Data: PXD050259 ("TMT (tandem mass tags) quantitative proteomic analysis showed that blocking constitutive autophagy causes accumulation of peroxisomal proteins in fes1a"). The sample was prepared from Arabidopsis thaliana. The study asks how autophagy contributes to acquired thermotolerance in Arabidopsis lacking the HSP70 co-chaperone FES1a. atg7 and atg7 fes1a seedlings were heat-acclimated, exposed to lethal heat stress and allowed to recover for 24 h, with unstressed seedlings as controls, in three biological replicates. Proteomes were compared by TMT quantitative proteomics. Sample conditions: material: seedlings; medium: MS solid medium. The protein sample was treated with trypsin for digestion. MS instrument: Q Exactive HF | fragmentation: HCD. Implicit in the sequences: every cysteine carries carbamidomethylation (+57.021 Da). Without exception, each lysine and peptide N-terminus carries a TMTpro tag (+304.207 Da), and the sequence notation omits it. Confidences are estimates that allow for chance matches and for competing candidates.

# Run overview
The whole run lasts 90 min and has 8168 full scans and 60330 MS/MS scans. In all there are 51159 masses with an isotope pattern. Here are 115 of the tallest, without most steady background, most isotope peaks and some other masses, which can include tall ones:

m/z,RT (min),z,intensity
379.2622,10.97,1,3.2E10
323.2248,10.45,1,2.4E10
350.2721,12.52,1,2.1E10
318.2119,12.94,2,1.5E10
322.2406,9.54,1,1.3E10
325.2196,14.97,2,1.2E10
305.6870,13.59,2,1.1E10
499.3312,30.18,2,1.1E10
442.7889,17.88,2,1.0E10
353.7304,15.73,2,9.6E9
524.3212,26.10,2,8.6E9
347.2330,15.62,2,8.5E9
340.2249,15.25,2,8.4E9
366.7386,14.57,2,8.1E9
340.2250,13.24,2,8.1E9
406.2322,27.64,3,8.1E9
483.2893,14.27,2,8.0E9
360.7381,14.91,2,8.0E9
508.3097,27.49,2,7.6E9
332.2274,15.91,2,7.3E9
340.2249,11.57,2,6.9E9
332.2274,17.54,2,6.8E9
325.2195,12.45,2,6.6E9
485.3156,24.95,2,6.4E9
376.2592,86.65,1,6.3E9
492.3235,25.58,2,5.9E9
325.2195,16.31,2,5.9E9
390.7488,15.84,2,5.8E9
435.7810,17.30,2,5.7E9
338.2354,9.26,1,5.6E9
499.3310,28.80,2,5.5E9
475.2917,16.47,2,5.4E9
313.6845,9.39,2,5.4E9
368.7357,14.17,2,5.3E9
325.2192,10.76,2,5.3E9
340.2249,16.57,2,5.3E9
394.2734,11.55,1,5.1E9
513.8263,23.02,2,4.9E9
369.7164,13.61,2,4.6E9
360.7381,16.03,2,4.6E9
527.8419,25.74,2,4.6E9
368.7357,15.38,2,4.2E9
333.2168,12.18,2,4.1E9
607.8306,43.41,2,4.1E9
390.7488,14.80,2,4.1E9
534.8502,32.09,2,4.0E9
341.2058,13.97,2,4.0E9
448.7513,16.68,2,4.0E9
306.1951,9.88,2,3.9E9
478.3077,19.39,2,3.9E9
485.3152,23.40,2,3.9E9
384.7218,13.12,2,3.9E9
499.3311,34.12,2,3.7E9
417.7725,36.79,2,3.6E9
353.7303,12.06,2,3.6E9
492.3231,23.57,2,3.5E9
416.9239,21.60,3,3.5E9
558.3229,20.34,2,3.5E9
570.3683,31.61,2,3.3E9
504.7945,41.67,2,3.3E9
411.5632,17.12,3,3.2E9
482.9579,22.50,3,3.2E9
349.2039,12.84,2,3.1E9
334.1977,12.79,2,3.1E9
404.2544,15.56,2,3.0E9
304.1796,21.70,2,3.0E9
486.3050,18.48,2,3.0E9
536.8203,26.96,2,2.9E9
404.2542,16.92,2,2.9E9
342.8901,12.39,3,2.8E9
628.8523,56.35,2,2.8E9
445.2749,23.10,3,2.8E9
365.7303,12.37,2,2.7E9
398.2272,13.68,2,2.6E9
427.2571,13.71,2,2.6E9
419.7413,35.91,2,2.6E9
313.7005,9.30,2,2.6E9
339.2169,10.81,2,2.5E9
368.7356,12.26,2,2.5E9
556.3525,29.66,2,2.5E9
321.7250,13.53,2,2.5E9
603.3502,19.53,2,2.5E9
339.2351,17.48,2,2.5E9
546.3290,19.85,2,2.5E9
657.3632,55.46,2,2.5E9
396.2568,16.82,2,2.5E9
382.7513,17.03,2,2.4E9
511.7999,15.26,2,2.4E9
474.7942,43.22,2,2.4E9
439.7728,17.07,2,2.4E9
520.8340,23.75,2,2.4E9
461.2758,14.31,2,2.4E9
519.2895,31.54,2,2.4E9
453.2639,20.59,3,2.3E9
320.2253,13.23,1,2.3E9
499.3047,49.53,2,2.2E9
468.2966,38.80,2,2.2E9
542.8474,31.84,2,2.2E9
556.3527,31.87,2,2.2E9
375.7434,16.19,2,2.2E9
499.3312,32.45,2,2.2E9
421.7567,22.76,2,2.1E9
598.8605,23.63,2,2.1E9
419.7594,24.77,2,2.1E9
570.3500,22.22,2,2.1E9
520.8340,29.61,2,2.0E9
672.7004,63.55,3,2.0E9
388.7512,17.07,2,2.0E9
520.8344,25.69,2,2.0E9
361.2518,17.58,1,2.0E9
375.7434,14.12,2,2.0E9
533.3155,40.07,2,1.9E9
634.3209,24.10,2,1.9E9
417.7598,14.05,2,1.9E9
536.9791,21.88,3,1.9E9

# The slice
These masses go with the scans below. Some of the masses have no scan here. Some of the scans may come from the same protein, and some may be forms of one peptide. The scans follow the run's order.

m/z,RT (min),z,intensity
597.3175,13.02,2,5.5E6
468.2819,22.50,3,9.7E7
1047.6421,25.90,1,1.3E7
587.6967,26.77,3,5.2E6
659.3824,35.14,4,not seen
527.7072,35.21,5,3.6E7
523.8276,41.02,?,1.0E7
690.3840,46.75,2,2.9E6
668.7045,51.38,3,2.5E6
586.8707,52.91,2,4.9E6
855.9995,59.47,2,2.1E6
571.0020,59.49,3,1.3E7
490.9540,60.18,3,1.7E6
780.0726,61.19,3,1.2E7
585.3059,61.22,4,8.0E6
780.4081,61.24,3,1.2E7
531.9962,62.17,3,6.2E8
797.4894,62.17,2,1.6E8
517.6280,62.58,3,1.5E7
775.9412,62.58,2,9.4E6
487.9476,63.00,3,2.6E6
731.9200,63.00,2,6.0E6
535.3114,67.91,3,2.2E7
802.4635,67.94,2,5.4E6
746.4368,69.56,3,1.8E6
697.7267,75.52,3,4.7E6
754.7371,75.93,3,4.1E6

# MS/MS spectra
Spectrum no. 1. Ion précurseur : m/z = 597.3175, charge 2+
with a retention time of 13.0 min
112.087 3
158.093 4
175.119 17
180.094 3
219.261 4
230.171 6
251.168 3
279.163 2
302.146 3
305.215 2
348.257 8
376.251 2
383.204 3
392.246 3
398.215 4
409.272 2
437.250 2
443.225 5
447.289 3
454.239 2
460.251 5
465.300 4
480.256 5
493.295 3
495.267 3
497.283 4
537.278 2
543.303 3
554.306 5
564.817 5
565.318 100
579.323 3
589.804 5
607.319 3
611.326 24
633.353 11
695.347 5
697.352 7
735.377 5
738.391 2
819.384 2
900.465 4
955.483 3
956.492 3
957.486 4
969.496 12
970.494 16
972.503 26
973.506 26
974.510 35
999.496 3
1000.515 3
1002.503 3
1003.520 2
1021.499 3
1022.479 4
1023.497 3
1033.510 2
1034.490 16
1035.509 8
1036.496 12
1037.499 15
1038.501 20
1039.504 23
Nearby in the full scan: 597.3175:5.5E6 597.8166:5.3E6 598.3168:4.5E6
Rank 1: STM[Oxidation]GPPQR (90%)
Protein: Large ribosomal subunit protein uL1z (RPL10AA, Q8VZB9) (or a close relative)
Peak labels: 175.119 y1, 497.283 y4, 554.306 y5, 392.246 b1, 493.295 b2, 697.352 b4, 158.093 y1-NH3, 383.204 y3-NH3, 480.256 y4-NH3, 537.278 y5-NH3, 738.391 y7-CH4SO, 633.353 b4-CH4SO, 465.300 a2, 565.318 precursor-CH4SO²⁺, 112.087 imm. R-NH3, 305.215 tag ion

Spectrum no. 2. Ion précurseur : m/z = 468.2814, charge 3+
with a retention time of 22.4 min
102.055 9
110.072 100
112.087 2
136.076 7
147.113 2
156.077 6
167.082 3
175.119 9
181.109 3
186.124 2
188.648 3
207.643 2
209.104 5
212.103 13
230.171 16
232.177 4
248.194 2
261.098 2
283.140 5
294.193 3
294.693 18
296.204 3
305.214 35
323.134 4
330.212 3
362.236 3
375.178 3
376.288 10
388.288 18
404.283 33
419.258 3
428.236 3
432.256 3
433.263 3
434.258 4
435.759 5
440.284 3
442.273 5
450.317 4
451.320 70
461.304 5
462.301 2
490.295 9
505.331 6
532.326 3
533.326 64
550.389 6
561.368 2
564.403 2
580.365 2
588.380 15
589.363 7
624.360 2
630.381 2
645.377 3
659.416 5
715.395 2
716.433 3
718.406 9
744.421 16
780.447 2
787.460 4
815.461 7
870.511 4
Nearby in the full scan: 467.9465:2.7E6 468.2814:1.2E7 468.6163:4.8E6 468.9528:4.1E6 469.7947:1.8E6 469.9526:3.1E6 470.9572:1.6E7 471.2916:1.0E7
Rank 1: VEPNAHK (99%)
Protein: FAM10 family protein At4g22670 (At4g22670, Q93YR3)
Peak labels: 451.320 y1, 588.380 y2, 294.693 y2²⁺, 659.416 y3, 330.212 y3²⁺, 870.511 y5, 435.759 y5²⁺, 404.283 b1, 533.326 b2, 630.381 b3, 744.421 b4, 815.461 b5, 376.288 a1, 505.331 a2, 787.460 a5, 181.109 internal AH-CO, 209.104 internal AH, 212.103 internal PN, 283.140 internal PNA, 102.055 imm. E, 110.072 imm. H, 305.214 tag ion

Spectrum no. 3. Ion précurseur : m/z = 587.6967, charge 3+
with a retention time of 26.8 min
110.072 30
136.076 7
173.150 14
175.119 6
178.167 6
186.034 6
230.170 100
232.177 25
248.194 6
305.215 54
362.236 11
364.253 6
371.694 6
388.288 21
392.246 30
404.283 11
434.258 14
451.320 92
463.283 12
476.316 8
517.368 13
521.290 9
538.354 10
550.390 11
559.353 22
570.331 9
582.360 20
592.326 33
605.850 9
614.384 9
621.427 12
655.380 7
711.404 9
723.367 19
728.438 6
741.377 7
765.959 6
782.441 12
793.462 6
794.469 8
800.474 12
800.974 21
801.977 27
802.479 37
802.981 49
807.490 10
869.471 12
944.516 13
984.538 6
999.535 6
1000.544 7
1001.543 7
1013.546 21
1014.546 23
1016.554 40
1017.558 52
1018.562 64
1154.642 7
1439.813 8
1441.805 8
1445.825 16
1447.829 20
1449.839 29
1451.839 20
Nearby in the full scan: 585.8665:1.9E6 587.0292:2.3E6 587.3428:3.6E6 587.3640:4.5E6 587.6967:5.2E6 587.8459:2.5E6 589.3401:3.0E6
Rank 1: SEKGEAVK picked at isotope +1 (99%)
Protein: ABC-type xenobiotic transporter (AT9943_LOCUS278, A0A7G2DRR1)
Peak labels: 451.320 y1, 550.390 y2, 621.427 y3, 807.490 y5, 392.246 b1, 521.290 b2, 570.331 b5²⁺, 605.850 b6²⁺, 655.380 b7²⁺, 364.253 a1, 305.215 tag ion

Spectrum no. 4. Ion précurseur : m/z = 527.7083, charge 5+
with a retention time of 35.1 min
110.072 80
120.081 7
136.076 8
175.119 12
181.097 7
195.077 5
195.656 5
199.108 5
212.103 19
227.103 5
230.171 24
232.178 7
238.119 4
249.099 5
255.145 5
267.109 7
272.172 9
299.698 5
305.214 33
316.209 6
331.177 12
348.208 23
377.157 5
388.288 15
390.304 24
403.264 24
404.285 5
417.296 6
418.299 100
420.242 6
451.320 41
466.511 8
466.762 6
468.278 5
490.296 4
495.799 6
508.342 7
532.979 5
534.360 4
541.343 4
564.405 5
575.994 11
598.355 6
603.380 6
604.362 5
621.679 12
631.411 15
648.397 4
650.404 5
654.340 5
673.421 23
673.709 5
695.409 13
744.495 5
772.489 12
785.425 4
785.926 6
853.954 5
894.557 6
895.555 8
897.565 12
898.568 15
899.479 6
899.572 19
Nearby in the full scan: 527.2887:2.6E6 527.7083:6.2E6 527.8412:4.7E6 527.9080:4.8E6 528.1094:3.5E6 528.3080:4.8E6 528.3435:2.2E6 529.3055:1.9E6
Rank 1: IPTGVHEEDKDTKPR (99%)
Protein: FAM10 family protein At4g22670 (At4g22670, Q93YR3)
Peak labels: 175.119 y1, 272.172 y2, 403.264 y4²⁺, 532.979 y8³⁺, 575.994 y9³⁺, 621.679 y10³⁺, 673.709 y12³⁺, 418.299 b1, 673.421 b4, 772.489 b5, 255.145 y2-NH3, 390.304 a1, 744.495 a5, 181.097 internal PT-H2O, 199.108 internal PT, 249.099 internal HE-H2O, 267.109 internal HE, 534.360 internal TK, 631.411 internal TKP, 110.072 imm. H, 305.214 tag ion

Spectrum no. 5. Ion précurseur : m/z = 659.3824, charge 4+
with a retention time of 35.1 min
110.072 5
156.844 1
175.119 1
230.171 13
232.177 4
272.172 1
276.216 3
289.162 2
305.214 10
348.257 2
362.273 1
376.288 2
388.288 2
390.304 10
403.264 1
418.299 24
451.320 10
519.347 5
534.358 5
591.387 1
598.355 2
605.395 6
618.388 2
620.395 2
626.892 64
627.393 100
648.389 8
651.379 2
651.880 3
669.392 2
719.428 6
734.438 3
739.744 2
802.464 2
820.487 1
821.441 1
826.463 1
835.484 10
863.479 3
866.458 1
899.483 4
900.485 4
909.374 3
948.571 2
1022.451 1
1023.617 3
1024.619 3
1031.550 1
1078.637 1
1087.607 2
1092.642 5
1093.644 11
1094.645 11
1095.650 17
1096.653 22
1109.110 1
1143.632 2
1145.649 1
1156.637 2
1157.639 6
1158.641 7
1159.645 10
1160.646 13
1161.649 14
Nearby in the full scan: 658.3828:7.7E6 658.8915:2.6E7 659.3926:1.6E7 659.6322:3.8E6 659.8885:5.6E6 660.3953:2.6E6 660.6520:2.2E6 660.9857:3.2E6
Same neutral mass as scan 4, at another charge and at about the same time. Recurring here: scan 4's b1, y1, y2 and y4²⁺.
Rank 1: IPTGVHEEDKDTKPR (90%)
Protein: FAM10 family protein At4g22670 (At4g22670, Q93YR3)
Peak labels: 175.119 y1, 272.172 y2, 403.264 y4²⁺, 734.438 y7²⁺, 863.479 y9²⁺, 1109.110 y14²⁺, 739.744 y14³⁺, 418.299 b1, 390.304 a1, 110.072 imm. H, 305.214 tag ion

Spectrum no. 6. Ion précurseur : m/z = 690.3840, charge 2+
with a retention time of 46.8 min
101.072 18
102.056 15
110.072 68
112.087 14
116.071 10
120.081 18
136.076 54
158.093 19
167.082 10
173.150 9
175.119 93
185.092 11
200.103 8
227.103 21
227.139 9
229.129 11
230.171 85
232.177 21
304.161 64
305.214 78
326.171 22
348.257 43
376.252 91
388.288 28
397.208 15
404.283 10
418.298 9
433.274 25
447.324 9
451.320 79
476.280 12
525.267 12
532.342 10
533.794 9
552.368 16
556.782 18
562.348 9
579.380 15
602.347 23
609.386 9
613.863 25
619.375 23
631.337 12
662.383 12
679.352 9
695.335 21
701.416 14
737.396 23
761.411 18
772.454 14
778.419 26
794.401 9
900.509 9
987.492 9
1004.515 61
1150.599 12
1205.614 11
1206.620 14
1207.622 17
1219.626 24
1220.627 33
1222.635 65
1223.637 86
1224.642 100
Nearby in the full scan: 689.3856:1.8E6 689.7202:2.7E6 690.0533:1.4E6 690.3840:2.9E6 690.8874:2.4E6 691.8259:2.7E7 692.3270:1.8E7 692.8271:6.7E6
Rank 1: APEVAQFSAR (99%)
Protein: ABC-type xenobiotic transporter (AT9943_LOCUS278, A0A7G2DRR1)
Peak labels: 175.119 y1, 679.352 y6, 778.419 y7, 1004.515 y9, 376.252 b1, 602.347 b3, 701.416 b4, 772.454 b5, 900.509 b6, 158.093 y1-NH3, 229.129 y2-NH3, 987.492 y9-NH3, 348.257 a1, 326.171 internal PEV, 397.208 internal PEVA, 525.267 internal PEVAQ, 101.072 imm. Q, 102.056 imm. E, 112.087 imm. R-NH3, 120.081 imm. F, 305.214 tag ion

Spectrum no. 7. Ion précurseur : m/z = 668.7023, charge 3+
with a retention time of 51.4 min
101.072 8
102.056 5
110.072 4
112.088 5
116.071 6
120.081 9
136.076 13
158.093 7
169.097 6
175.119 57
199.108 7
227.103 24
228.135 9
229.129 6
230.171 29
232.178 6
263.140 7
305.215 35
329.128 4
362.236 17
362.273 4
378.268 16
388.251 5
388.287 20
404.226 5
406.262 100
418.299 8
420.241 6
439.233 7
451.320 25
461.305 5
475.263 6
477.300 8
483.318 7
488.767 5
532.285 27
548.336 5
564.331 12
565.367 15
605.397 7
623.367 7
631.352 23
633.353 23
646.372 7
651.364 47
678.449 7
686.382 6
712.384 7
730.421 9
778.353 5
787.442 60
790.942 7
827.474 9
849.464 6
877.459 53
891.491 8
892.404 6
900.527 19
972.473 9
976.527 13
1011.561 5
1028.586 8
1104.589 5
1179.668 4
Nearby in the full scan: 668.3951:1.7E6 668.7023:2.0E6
Rank 1: TASSPEVQIGVVGAGTAR (90%)
Protein: Uroporphyrinogen-III synthase, chloroplastic (UROS, O48721)
Peak labels: 175.119 y1, 404.226 y4, 475.263 y5, 532.285 y6, 631.352 y7, 730.421 y8, 787.442 y9, 900.527 y10, 1028.586 y11, 406.262 b1, 477.300 b2, 564.331 b3, 651.364 b4, 877.459 b6, 976.527 b7, 1104.589 b8, 158.093 y1-NH3, 229.129 y2-NH3, 1011.561 y11-NH3, 712.384 y15-NH3²⁺, 633.353 b4-H2O, 378.268 a1, 623.367 a4, 849.464 a6, 199.108 internal PE-CO, 227.103 internal PE, 228.135 internal VQ, 101.072 imm. Q, 102.056 imm. E, 112.088 imm. R-NH3, 305.215 tag ion

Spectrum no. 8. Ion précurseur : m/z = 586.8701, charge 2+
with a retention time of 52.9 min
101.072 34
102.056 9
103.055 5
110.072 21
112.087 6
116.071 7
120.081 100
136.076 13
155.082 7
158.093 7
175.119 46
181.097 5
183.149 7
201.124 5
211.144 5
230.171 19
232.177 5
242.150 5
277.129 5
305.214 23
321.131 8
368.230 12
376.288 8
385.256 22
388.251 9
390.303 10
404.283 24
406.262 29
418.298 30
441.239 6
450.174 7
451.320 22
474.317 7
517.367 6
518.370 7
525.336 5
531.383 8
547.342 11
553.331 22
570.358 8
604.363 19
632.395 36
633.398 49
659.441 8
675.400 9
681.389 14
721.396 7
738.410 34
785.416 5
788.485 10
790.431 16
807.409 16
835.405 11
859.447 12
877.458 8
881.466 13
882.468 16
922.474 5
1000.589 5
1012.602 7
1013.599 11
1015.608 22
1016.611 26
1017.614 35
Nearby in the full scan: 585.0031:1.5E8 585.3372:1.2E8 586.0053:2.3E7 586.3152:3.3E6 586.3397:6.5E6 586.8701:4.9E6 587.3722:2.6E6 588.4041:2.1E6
Rank 1: ILQEPLR (80%); else ILQEPIR (5%)
Mass alone cannot separate the I and L versions.
Protein: ABC-type xenobiotic transporter (AT9943_LOCUS278, A0A7G2DRR1) (or a close relative)
Peak labels (first sequence): 175.119 y1, 385.256 y3, 418.298 b1, 531.383 b2, 659.441 b3, 788.485 b4, 158.093 y1-NH3, 368.230 y3-NH3, 738.410 y6-NH3, 390.303 a1, 101.072 imm. Q, 102.056 imm. E, 112.087 imm. R-NH3, 305.214 tag ion

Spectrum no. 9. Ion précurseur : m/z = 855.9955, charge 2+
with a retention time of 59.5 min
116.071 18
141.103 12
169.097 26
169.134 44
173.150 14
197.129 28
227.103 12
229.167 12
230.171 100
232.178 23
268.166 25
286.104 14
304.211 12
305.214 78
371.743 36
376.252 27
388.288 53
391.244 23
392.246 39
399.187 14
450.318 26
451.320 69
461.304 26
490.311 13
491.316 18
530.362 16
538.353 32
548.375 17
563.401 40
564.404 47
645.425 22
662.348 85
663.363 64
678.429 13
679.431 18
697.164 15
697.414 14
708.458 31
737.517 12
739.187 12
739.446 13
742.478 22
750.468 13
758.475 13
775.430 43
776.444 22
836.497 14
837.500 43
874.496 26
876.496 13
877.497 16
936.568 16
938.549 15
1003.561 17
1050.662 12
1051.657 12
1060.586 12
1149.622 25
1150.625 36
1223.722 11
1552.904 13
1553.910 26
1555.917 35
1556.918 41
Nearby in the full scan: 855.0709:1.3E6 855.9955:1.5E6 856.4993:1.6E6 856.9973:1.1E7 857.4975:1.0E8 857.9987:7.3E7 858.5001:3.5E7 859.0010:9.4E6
Rank 1: AGNDIVEGLSK (99%)
Protein: Uroporphyrinogen-III synthase, chloroplastic (UROS, O48721)
Peak labels: 451.320 y1, 538.353 y2, 708.458 y4, 837.500 y5, 936.568 y6, 376.252 b1, 662.348 b4, 775.430 b5, 874.496 b6, 305.214 tag ion

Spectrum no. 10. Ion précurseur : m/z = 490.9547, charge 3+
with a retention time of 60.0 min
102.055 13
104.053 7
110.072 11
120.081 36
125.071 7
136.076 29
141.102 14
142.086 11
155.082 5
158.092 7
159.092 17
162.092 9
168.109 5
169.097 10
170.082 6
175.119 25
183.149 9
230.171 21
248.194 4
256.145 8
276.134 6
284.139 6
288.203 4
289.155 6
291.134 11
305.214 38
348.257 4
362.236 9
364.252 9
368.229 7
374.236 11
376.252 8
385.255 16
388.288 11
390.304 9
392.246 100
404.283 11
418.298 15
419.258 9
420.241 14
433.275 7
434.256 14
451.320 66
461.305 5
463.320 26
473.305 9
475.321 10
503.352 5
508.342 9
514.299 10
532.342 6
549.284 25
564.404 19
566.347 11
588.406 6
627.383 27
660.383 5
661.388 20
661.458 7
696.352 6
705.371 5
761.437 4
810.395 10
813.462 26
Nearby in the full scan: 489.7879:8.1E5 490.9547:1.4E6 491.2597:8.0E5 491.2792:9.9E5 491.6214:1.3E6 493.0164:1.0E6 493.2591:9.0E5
Rank 1: EDFNPLK (99%)
Protein: Threonine synthase 2, chloroplastic (TS2, Q9SSP5)
Peak labels: 451.320 y1, 564.404 y2, 661.458 y3, 434.256 b1, 549.284 b2, 696.352 b3, 810.395 b4, 102.055 imm. E, 120.081 imm. F, 305.214 tag ion

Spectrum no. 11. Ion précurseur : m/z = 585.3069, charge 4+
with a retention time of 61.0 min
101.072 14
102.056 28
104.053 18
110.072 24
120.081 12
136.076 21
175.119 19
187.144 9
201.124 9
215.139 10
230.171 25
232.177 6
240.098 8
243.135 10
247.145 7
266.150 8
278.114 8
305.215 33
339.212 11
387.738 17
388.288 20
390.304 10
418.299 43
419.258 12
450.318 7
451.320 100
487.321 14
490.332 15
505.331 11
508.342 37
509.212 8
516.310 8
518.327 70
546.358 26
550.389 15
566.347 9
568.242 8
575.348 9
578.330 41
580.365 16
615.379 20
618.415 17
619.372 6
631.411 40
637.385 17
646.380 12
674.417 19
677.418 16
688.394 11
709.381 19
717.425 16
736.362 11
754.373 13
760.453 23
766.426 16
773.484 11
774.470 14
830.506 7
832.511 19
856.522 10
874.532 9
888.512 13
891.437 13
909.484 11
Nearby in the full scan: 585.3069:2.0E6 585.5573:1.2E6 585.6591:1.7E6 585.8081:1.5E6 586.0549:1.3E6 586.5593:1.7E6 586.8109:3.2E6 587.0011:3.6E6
Rank 1: ICMLGDAQHVEEAEK (90%)
Protein: Large ribosomal subunit protein uL1z (RPL10AA, Q8VZB9) (or a close relative)
Peak labels: 451.320 y1, 580.365 y2, 909.484 y5, 418.299 b1, 578.330 b2, 390.304 a1, 101.072 imm. Q, 102.056 imm. E, 104.053 imm. M, 110.072 imm. H, 305.215 tag ion

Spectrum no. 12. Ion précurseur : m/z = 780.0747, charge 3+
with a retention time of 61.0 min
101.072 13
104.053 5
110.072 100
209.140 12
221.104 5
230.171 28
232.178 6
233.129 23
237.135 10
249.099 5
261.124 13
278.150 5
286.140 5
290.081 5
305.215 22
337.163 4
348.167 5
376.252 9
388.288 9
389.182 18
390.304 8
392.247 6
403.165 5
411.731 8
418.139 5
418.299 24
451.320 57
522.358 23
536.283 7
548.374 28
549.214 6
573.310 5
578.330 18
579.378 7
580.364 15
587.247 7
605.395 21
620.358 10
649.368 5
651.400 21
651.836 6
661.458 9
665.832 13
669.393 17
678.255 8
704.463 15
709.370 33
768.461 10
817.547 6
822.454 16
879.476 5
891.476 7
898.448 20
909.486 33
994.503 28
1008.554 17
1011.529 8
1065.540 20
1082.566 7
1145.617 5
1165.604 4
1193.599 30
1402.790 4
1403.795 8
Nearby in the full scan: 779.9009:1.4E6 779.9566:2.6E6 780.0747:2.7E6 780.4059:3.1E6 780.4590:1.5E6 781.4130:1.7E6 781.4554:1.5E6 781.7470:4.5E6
Same neutral mass as scan 11, at another charge and at about the same time. Recurring here: scan 11's b1, b2, y1, y2 and y5.
Rank 1: ICMLGDAQHVEEAEK (99%)
Protein: Large ribosomal subunit protein uL1z (RPL10AA, Q8VZB9) (or a close relative)
Peak labels: 451.320 y1, 580.364 y2, 651.400 y3, 909.486 y5, 1008.554 y6, 1145.617 y7, 573.310 y7²⁺, 418.299 b1, 578.330 b2, 709.370 b3, 822.454 b4, 879.476 b5, 994.503 b6, 1065.540 b7, 1193.599 b8, 665.832 b9²⁺, 891.476 y5-H2O, 390.304 a1, 1165.604 a8, 209.140 internal HV-CO, 237.135 internal HV, 286.140 internal LGD, 337.163 internal AQH, 101.072 imm. Q, 104.053 imm. M, 110.072 imm. H, 305.215 tag ion

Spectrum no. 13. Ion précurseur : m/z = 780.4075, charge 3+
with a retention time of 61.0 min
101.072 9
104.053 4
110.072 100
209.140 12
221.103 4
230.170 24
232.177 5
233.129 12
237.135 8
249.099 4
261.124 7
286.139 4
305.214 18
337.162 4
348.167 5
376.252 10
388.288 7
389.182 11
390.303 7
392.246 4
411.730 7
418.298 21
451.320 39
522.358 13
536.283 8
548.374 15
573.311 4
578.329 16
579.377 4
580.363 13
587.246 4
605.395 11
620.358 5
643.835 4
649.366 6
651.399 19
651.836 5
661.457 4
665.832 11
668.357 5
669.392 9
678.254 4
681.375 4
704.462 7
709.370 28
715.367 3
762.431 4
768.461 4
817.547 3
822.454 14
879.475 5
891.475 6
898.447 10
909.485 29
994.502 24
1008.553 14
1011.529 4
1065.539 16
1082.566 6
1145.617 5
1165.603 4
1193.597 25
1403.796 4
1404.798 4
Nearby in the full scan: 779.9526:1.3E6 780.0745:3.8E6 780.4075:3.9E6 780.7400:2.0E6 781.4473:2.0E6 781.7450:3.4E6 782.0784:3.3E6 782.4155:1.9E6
Rank 1: ICMLGDAQHVEEAEK picked at isotope +1 (99%)
Protein: Large ribosomal subunit protein uL1z (RPL10AA, Q8VZB9) (or a close relative)
Peak labels: 451.320 y1, 580.363 y2, 651.399 y3, 909.485 y5, 1008.553 y6, 1145.617 y7, 573.311 y7²⁺, 418.298 b1, 578.329 b2, 709.370 b3, 822.454 b4, 879.475 b5, 994.502 b6, 1065.539 b7, 1193.597 b8, 665.832 b9²⁺, 715.367 b10²⁺, 762.431 y4-H2O, 891.475 y5-H2O, 390.303 a1, 681.375 a3, 1165.603 a8, 209.140 internal HV-CO, 237.135 internal HV, 286.139 internal LGD, 337.162 internal AQH, 101.072 imm. Q, 104.053 imm. M, 110.072 imm. H, 305.214 tag ion

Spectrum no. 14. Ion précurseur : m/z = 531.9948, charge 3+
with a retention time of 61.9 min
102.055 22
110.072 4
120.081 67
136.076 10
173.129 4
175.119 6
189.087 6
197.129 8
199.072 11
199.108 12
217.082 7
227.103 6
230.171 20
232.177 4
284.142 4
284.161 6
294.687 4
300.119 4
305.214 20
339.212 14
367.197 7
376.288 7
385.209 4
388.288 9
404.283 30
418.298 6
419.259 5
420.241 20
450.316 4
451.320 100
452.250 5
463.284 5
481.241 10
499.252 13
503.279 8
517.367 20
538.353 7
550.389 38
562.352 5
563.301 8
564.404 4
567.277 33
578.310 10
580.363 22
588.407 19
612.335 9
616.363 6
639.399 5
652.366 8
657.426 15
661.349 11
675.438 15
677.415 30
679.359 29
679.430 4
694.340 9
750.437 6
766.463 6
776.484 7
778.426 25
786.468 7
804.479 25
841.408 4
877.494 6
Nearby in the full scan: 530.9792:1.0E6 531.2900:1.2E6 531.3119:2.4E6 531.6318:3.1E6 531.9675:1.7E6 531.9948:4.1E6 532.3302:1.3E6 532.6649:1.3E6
Rank 1: VLASELPEK (99%)
Protein: Uroporphyrinogen-III synthase, chloroplastic (UROS, O48721)
Peak labels: 451.320 y1, 580.363 y2, 677.415 y3, 339.212 y3²⁺, 404.283 b1, 517.367 b2, 588.407 b3, 675.438 b4, 804.479 b5, 562.352 y2-H2O, 657.426 b4-H2O, 786.468 b5-H2O, 376.288 a1, 776.484 a5, 102.055 imm. E, 305.214 tag ion

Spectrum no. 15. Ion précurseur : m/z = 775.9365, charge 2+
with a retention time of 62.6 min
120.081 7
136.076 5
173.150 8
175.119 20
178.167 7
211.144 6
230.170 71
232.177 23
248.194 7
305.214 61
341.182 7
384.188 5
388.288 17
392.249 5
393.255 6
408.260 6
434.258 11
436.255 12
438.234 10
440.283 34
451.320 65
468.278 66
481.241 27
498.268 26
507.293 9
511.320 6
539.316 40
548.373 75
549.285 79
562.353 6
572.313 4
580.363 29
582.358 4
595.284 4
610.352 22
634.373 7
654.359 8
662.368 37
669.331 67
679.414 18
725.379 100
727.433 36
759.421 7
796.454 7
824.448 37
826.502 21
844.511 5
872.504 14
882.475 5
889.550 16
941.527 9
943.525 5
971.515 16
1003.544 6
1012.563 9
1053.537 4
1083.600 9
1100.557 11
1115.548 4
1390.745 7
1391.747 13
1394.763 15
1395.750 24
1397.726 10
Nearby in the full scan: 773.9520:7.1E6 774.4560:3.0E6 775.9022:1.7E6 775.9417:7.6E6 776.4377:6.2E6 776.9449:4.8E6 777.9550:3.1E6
Rank 1: YAADVFEK (99%)
Protein: Superoxide dismutase [Mn] 2, mitochondrial (MSD2, Q9LYK8)
Peak labels: 451.320 y1, 580.363 y2, 727.433 y3, 826.502 y4, 941.527 y5, 1012.563 y6, 1083.600 y7, 468.278 b1, 539.316 b2, 610.352 b3, 725.379 b4, 824.448 b5, 971.515 b6, 1100.557 b7, 562.353 y2-H2O, 498.268 y6-NH3²⁺, 440.283 a1, 511.320 a2, 582.358 a3, 796.454 a5, 943.525 a6, 120.081 imm. F, 136.076 imm. Y, 305.214 tag ion
Probable co-eluting peptide: EDIPIMPK, charge 2, m/z 775.96; its peaks: 548.373 y2, 549.285 b2, 662.368 b3, 679.414 y3, 759.421 b4, 872.504 b5, 889.550 y5, 1003.544 b6

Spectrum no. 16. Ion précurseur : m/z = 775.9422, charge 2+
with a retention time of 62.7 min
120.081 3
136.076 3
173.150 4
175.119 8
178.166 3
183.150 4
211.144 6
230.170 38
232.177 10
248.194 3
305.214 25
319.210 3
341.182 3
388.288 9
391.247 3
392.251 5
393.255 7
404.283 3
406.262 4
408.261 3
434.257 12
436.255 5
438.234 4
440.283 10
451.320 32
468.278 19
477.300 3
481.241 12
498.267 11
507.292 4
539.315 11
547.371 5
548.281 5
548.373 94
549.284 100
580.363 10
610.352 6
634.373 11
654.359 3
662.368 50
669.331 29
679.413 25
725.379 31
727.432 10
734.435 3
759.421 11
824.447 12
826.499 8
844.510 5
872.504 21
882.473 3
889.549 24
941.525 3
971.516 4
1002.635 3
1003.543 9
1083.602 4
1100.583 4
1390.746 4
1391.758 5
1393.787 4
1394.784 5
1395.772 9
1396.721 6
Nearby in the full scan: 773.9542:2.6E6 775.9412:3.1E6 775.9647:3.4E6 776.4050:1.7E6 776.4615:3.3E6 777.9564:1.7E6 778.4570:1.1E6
Same precursor as scan 15 and at about the same time. Shared peaks include that scan's b5, b6, y1, y2, y3, y4, y5 and y7.
Rank 1: YAADVFEK (99%)
Protein: Superoxide dismutase [Mn] 2, mitochondrial (MSD2, Q9LYK8)
Peak labels: 451.320 y1, 580.363 y2, 727.432 y3, 826.499 y4, 941.525 y5, 1083.602 y7, 468.278 b1, 539.315 b2, 610.352 b3, 725.379 b4, 824.447 b5, 971.516 b6, 498.267 y6-NH3²⁺, 440.283 a1, 120.081 imm. F, 136.076 imm. Y, 305.214 tag ion
Probable co-eluting peptide: EDIPIMPK, charge 2, m/z 775.96; its peaks: 548.373 y2, 549.284 b2, 662.368 b3, 679.413 y3, 759.421 b4, 872.504 b5, 889.549 y5, 1002.635 y6, 1003.543 b6

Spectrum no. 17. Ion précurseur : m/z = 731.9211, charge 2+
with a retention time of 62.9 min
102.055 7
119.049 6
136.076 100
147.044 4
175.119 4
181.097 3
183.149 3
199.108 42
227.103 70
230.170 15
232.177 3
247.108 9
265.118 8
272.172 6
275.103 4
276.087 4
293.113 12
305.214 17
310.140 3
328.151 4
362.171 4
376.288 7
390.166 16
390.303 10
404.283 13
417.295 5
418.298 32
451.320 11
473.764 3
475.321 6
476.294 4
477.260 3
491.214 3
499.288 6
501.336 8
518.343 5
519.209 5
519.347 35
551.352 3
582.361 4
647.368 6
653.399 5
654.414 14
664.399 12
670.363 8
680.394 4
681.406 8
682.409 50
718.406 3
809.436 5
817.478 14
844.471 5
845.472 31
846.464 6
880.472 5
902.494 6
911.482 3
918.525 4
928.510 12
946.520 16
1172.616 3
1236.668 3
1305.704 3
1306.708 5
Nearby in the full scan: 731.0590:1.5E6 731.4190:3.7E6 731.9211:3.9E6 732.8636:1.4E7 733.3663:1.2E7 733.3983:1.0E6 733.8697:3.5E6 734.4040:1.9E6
Rank 1: VFEEAMK picked at isotope +1 (80%)
Protein: Uroporphyrinogen-III synthase, chloroplastic (UROS, O48721), if the peptide is right
Peak labels: 451.320 y1, 582.361 y2, 653.399 y3, 911.482 y5, 404.283 b1, 551.352 b2, 680.394 b3, 809.436 b4, 880.472 b5, 376.288 a1, 102.055 imm. E, 305.214 tag ion

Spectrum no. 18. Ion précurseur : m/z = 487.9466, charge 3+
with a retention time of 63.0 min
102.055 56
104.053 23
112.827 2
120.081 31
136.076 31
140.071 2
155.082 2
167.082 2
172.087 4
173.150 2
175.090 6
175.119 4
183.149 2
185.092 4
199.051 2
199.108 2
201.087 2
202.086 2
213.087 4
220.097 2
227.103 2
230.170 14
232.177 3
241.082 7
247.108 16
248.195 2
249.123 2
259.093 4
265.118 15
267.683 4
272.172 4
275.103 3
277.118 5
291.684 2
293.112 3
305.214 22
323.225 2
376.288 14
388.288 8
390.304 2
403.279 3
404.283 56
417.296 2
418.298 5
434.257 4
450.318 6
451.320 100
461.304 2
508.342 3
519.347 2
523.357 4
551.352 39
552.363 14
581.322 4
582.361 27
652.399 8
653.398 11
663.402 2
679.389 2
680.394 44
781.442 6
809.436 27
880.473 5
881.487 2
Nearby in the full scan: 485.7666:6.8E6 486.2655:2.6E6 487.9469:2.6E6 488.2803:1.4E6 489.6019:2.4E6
Rank 1: VFEEAMK (98%)
Protein: Uroporphyrinogen-III synthase, chloroplastic (UROS, O48721)
Peak labels: 451.320 y1, 582.361 y2, 291.684 y2²⁺, 653.398 y3, 404.283 b1, 551.352 b2, 680.394 b3, 809.436 b4, 880.473 b5, 376.288 a1, 523.357 a2, 652.399 a3, 781.442 a4, 201.087 internal EA, 241.082 internal EE-H2O, 249.123 internal FE-CO, 259.093 internal EE, 277.118 internal FE, 102.055 imm. E, 104.053 imm. M, 120.081 imm. F, 305.214 tag ion

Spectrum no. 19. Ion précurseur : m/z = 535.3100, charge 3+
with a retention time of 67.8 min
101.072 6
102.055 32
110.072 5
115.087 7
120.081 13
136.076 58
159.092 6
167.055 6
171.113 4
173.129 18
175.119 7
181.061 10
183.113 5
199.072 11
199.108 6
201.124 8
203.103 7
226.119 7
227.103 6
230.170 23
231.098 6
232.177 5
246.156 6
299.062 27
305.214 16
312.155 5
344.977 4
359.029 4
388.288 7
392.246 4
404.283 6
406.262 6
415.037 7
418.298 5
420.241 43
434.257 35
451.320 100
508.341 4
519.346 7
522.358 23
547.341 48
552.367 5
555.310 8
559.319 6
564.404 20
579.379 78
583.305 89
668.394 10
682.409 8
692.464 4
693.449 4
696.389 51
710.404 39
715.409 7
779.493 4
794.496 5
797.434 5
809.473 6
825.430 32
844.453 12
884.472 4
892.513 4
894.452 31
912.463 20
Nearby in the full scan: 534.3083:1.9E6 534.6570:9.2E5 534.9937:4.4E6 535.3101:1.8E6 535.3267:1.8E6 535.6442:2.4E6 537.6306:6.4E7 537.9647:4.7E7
Rank 1: DYLESLGAK (99%)
Protein: FAM10 family protein At4g22670 (At4g22670, Q93YR3)
Peak labels: 451.320 y1, 522.358 y2, 579.379 y3, 692.464 y4, 779.493 y5, 420.241 b1, 583.305 b2, 696.389 b3, 825.430 b4, 912.463 b5, 894.452 b5-H2O, 392.246 a1, 555.310 a2, 668.394 a3, 797.434 a4, 884.472 a5, 171.113 internal LG, 173.129 internal SL-CO, 183.113 internal SL-H2O, 201.124 internal SL, 102.055 imm. E, 136.076 imm. Y, 305.214 tag ion

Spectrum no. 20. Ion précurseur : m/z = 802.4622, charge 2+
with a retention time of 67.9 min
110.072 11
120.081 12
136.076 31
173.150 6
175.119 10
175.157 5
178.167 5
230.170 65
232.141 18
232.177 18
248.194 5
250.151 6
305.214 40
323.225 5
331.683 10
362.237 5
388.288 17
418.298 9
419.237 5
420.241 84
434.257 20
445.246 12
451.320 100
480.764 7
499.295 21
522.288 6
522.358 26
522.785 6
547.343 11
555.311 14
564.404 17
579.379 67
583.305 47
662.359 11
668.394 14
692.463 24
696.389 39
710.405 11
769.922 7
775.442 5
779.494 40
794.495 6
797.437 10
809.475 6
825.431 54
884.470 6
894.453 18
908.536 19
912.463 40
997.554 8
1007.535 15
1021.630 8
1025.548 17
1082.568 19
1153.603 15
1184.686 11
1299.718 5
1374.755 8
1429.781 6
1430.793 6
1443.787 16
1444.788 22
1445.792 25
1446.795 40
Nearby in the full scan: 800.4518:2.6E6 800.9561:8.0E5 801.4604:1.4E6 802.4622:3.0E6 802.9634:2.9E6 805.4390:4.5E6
The same neutral mass as scan 19, in a different charge state and at about the same time. The peaks in common include scan 19's b3, b4, b5, y1, y2, y3, y4 and y5.
Rank 1: DYLESLGAK (99%)
Protein: FAM10 family protein At4g22670 (At4g22670, Q93YR3)
Peak labels: 451.320 y1, 522.358 y2, 579.379 y3, 692.463 y4, 779.494 y5, 908.536 y6, 1021.630 y7, 1184.686 y8, 420.241 b1, 583.305 b2, 696.389 b3, 825.431 b4, 912.463 b5, 1025.548 b6, 1082.568 b7, 1153.603 b8, 894.453 b5-H2O, 1007.535 b6-H2O, 555.311 a2, 668.394 a3, 797.437 a4, 884.470 a5, 997.554 a6, 136.076 imm. Y, 305.214 tag ion

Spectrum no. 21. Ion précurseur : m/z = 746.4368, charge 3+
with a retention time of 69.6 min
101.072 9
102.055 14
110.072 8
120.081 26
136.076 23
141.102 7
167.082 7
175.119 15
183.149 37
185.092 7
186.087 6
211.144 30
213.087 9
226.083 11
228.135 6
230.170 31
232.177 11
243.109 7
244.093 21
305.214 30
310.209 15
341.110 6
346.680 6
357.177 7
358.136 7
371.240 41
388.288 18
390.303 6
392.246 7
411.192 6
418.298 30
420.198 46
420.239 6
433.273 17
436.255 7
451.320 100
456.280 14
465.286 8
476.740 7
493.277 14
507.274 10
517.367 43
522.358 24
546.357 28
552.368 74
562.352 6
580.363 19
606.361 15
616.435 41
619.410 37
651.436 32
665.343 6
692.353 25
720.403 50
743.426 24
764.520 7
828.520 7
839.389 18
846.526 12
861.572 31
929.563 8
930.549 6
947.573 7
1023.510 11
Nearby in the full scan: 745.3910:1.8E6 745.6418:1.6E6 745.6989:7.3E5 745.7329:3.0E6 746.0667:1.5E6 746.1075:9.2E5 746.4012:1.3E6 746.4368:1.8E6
Rank 1: LVVETTAN[Deamidated]QDPLVTK (55%); else LVVETTANQDPLVTK picked at isotope +1 (20%); else LVVETTANQ[Deamidated]DPLVTK (15%)
The 1 Da shift has two readings: isotope or deamidation.
Protein: Superoxide dismutase [Mn] 2, mitochondrial (MSD2, Q9LYK8)
Peak labels (first sequence): 451.320 y1, 552.368 y2, 651.436 y3, 764.520 y4, 861.572 y5, 418.298 b1, 517.367 b2, 616.435 b3, 846.526 b5, 947.573 b6, 828.520 b5-H2O, 929.563 b6-H2O, 390.303 a1, 101.072 imm. Q, 102.055 imm. E, 305.214 tag ion

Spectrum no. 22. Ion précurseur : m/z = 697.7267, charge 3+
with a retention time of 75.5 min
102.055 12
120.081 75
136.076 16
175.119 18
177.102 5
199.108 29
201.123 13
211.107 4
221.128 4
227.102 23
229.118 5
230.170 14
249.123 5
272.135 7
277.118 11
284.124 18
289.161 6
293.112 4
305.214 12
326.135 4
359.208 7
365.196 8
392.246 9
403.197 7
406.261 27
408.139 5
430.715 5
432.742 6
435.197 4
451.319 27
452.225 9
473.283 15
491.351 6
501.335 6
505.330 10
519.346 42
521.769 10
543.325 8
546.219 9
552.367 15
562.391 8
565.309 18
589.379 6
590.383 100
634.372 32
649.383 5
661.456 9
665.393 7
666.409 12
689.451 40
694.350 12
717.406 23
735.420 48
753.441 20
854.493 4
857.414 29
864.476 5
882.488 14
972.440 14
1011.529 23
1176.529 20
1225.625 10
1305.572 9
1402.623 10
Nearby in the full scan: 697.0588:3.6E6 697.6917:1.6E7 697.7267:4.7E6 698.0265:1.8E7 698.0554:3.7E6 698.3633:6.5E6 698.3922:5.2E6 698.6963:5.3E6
Rank 1: SLETFEVDISNTK (90%)
Protein: Indole-3-glycerol phosphate synthase, chloroplastic (IGPS, P49572)
Peak labels: 451.319 y1, 552.367 y2, 666.409 y3, 753.441 y4, 392.246 b1, 505.330 b2, 634.372 b3, 735.420 b4, 882.488 b5, 1011.529 b6, 1225.625 b8, 649.383 y3-NH3, 717.406 b4-H2O, 864.476 b5-H2O, 854.493 a5, 102.055 imm. E, 120.081 imm. F, 305.214 tag ion
Probable co-eluting peptide: TIAVPEGFDYELYNR, charge 3, m/z 697.69; its peaks: 175.119 y1, 289.161 y2, 452.225 y3, 519.346 b2, 565.309 y4, 590.383 b3, 689.451 b4, 694.350 y5, 857.414 y6, 972.440 y7, 1176.529 y9, 1305.572 y10, 1402.623 y11

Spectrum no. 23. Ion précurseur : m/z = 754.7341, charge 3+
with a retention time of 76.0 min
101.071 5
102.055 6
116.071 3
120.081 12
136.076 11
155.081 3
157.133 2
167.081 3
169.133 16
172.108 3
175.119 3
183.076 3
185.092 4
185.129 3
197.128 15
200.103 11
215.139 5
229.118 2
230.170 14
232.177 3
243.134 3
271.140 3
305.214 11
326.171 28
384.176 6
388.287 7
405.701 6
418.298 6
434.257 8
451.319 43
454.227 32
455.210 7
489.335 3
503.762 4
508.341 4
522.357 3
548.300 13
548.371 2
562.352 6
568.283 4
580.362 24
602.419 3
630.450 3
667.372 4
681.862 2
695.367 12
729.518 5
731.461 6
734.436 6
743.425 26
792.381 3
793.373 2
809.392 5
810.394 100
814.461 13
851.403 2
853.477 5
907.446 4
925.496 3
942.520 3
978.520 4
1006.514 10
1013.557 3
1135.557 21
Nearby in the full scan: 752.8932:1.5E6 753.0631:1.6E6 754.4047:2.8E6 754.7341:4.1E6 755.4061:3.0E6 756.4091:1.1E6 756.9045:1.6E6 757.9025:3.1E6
Rank 1: ENFDPVEIAQAYEK picked at isotope +1 (99%)
Protein: Indole-3-glycerol phosphate synthase, chloroplastic (IGPS, P49572)
Peak labels: 451.319 y1, 580.362 y2, 743.425 y3, 814.461 y4, 942.520 y5, 1013.557 y6, 434.257 b1, 548.300 b2, 695.367 b3, 810.394 b4, 907.446 b5, 1006.514 b6, 1135.557 b7, 562.352 y2-H2O, 925.496 y5-NH3, 792.381 b4-H2O, 793.373 b4-NH3, 667.372 a3, 978.520 a6, 157.133 internal IA-CO, 169.133 internal PV-CO, 172.108 internal AQ-CO, 185.129 internal IA, 197.128 internal PV, 200.103 internal AQ, 215.139 internal EI-CO, 229.118 internal VE, 243.134 internal EI, 271.140 internal AQA, 326.171 internal PVE, 101.071 imm. Q, 102.055 imm. E, 120.081 imm. F, 136.076 imm. Y, 305.214 tag ion

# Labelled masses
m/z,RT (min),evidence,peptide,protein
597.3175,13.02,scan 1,STM[Oxidation]GPPQR,RPL10AA (or a close relative)
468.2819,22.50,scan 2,VEPNAHK,At4g22670
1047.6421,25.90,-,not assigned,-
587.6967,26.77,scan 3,SEKGEAVK picked at isotope +1,ABC-type xenobiotic transporter (A0A7G2DRR1)
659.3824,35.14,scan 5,IPTGVHEEDKDTKPR,At4g22670
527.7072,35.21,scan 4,IPTGVHEEDKDTKPR,At4g22670
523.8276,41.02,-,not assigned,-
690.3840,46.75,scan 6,APEVAQFSAR,ABC-type xenobiotic transporter (A0A7G2DRR1)
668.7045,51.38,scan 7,TASSPEVQIGVVGAGTAR,UROS
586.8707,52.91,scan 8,ILQEPLR (I or L uncertain),ABC-type xenobiotic transporter (A0A7G2DRR1) (or a close relative)
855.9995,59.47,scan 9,AGNDIVEGLSK,UROS
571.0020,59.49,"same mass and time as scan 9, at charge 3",AGNDIVEGLSK,UROS
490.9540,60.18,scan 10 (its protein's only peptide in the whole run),EDFNPLK,TS2 (rests on one peptide)
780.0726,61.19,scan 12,ICMLGDAQHVEEAEK,RPL10AA (or a close relative)
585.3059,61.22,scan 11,ICMLGDAQHVEEAEK,RPL10AA (or a close relative)
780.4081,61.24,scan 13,ICMLGDAQHVEEAEK picked at isotope +1,RPL10AA (or a close relative)
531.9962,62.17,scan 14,VLASELPEK,UROS
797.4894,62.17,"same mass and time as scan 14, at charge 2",VLASELPEK,UROS
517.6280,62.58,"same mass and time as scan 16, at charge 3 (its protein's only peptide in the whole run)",YAADVFEK,MSD2 (rests on one peptide)
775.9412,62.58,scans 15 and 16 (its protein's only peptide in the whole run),YAADVFEK,MSD2 (rests on one peptide)
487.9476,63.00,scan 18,VFEEAMK,UROS
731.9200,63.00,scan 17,VFEEAMK picked at isotope +1 (uncertain),"UROS, if the peptide is right"
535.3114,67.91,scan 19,DYLESLGAK,At4g22670
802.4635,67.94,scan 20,DYLESLGAK,At4g22670
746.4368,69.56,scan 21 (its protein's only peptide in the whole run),LVVETTAN[Deamidated]QDPLVTK (uncertain),MSD2 (rests on one peptide)
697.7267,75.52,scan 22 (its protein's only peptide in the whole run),SLETFEVDISNTK,IGPS (rests on one peptide)
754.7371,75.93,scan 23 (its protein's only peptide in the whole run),ENFDPVEIAQAYEK picked at isotope +1,IGPS (rests on one peptide)

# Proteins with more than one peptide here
- Scans 1, 11, 12 and 13: 2 peptides of Large ribosomal subunit protein uL1z (RPL10AA, Q8VZB9). These scans cover residues 64-78 and 207-214 of its 216 residues. Each could also come from a close relative.
- Scans 2, 4, 5, 19 and 20: 3 peptides of FAM10 family protein At4g22670 (At4g22670, Q93YR3). These scans cover residues 33-56 and 233-239 of its 441 residues.
- Scans 3, 6 and 8: 3 peptides of ABC-type xenobiotic transporter (AT9943_LOCUS278, A0A7G2DRR1). These scans cover residues 571-577, 1676-1683 and 1748-1757 of its 2030 residues. 1 of the peptides could also come from a close relative.
- Scans 7, 9, 14 and 18: 4 peptides of Uroporphyrinogen-III synthase, chloroplastic (UROS, O48721). These scans cover residues 136-160, 179-187 and 202-212 of its 321 residues. Scan 17 may belong here too.
- Scans 15, 16 and 21: 2 peptides of Superoxide dismutase [Mn] 2, mitochondrial (MSD2, Q9LYK8). These scans cover residues 172-186 and 226-233 of its 241 residues.
- Scans 22 and 23: 2 peptides of Indole-3-glycerol phosphate synthase, chloroplastic (IGPS, P49572). These scans cover residues 198-211 and 322-334 of its 402 residues.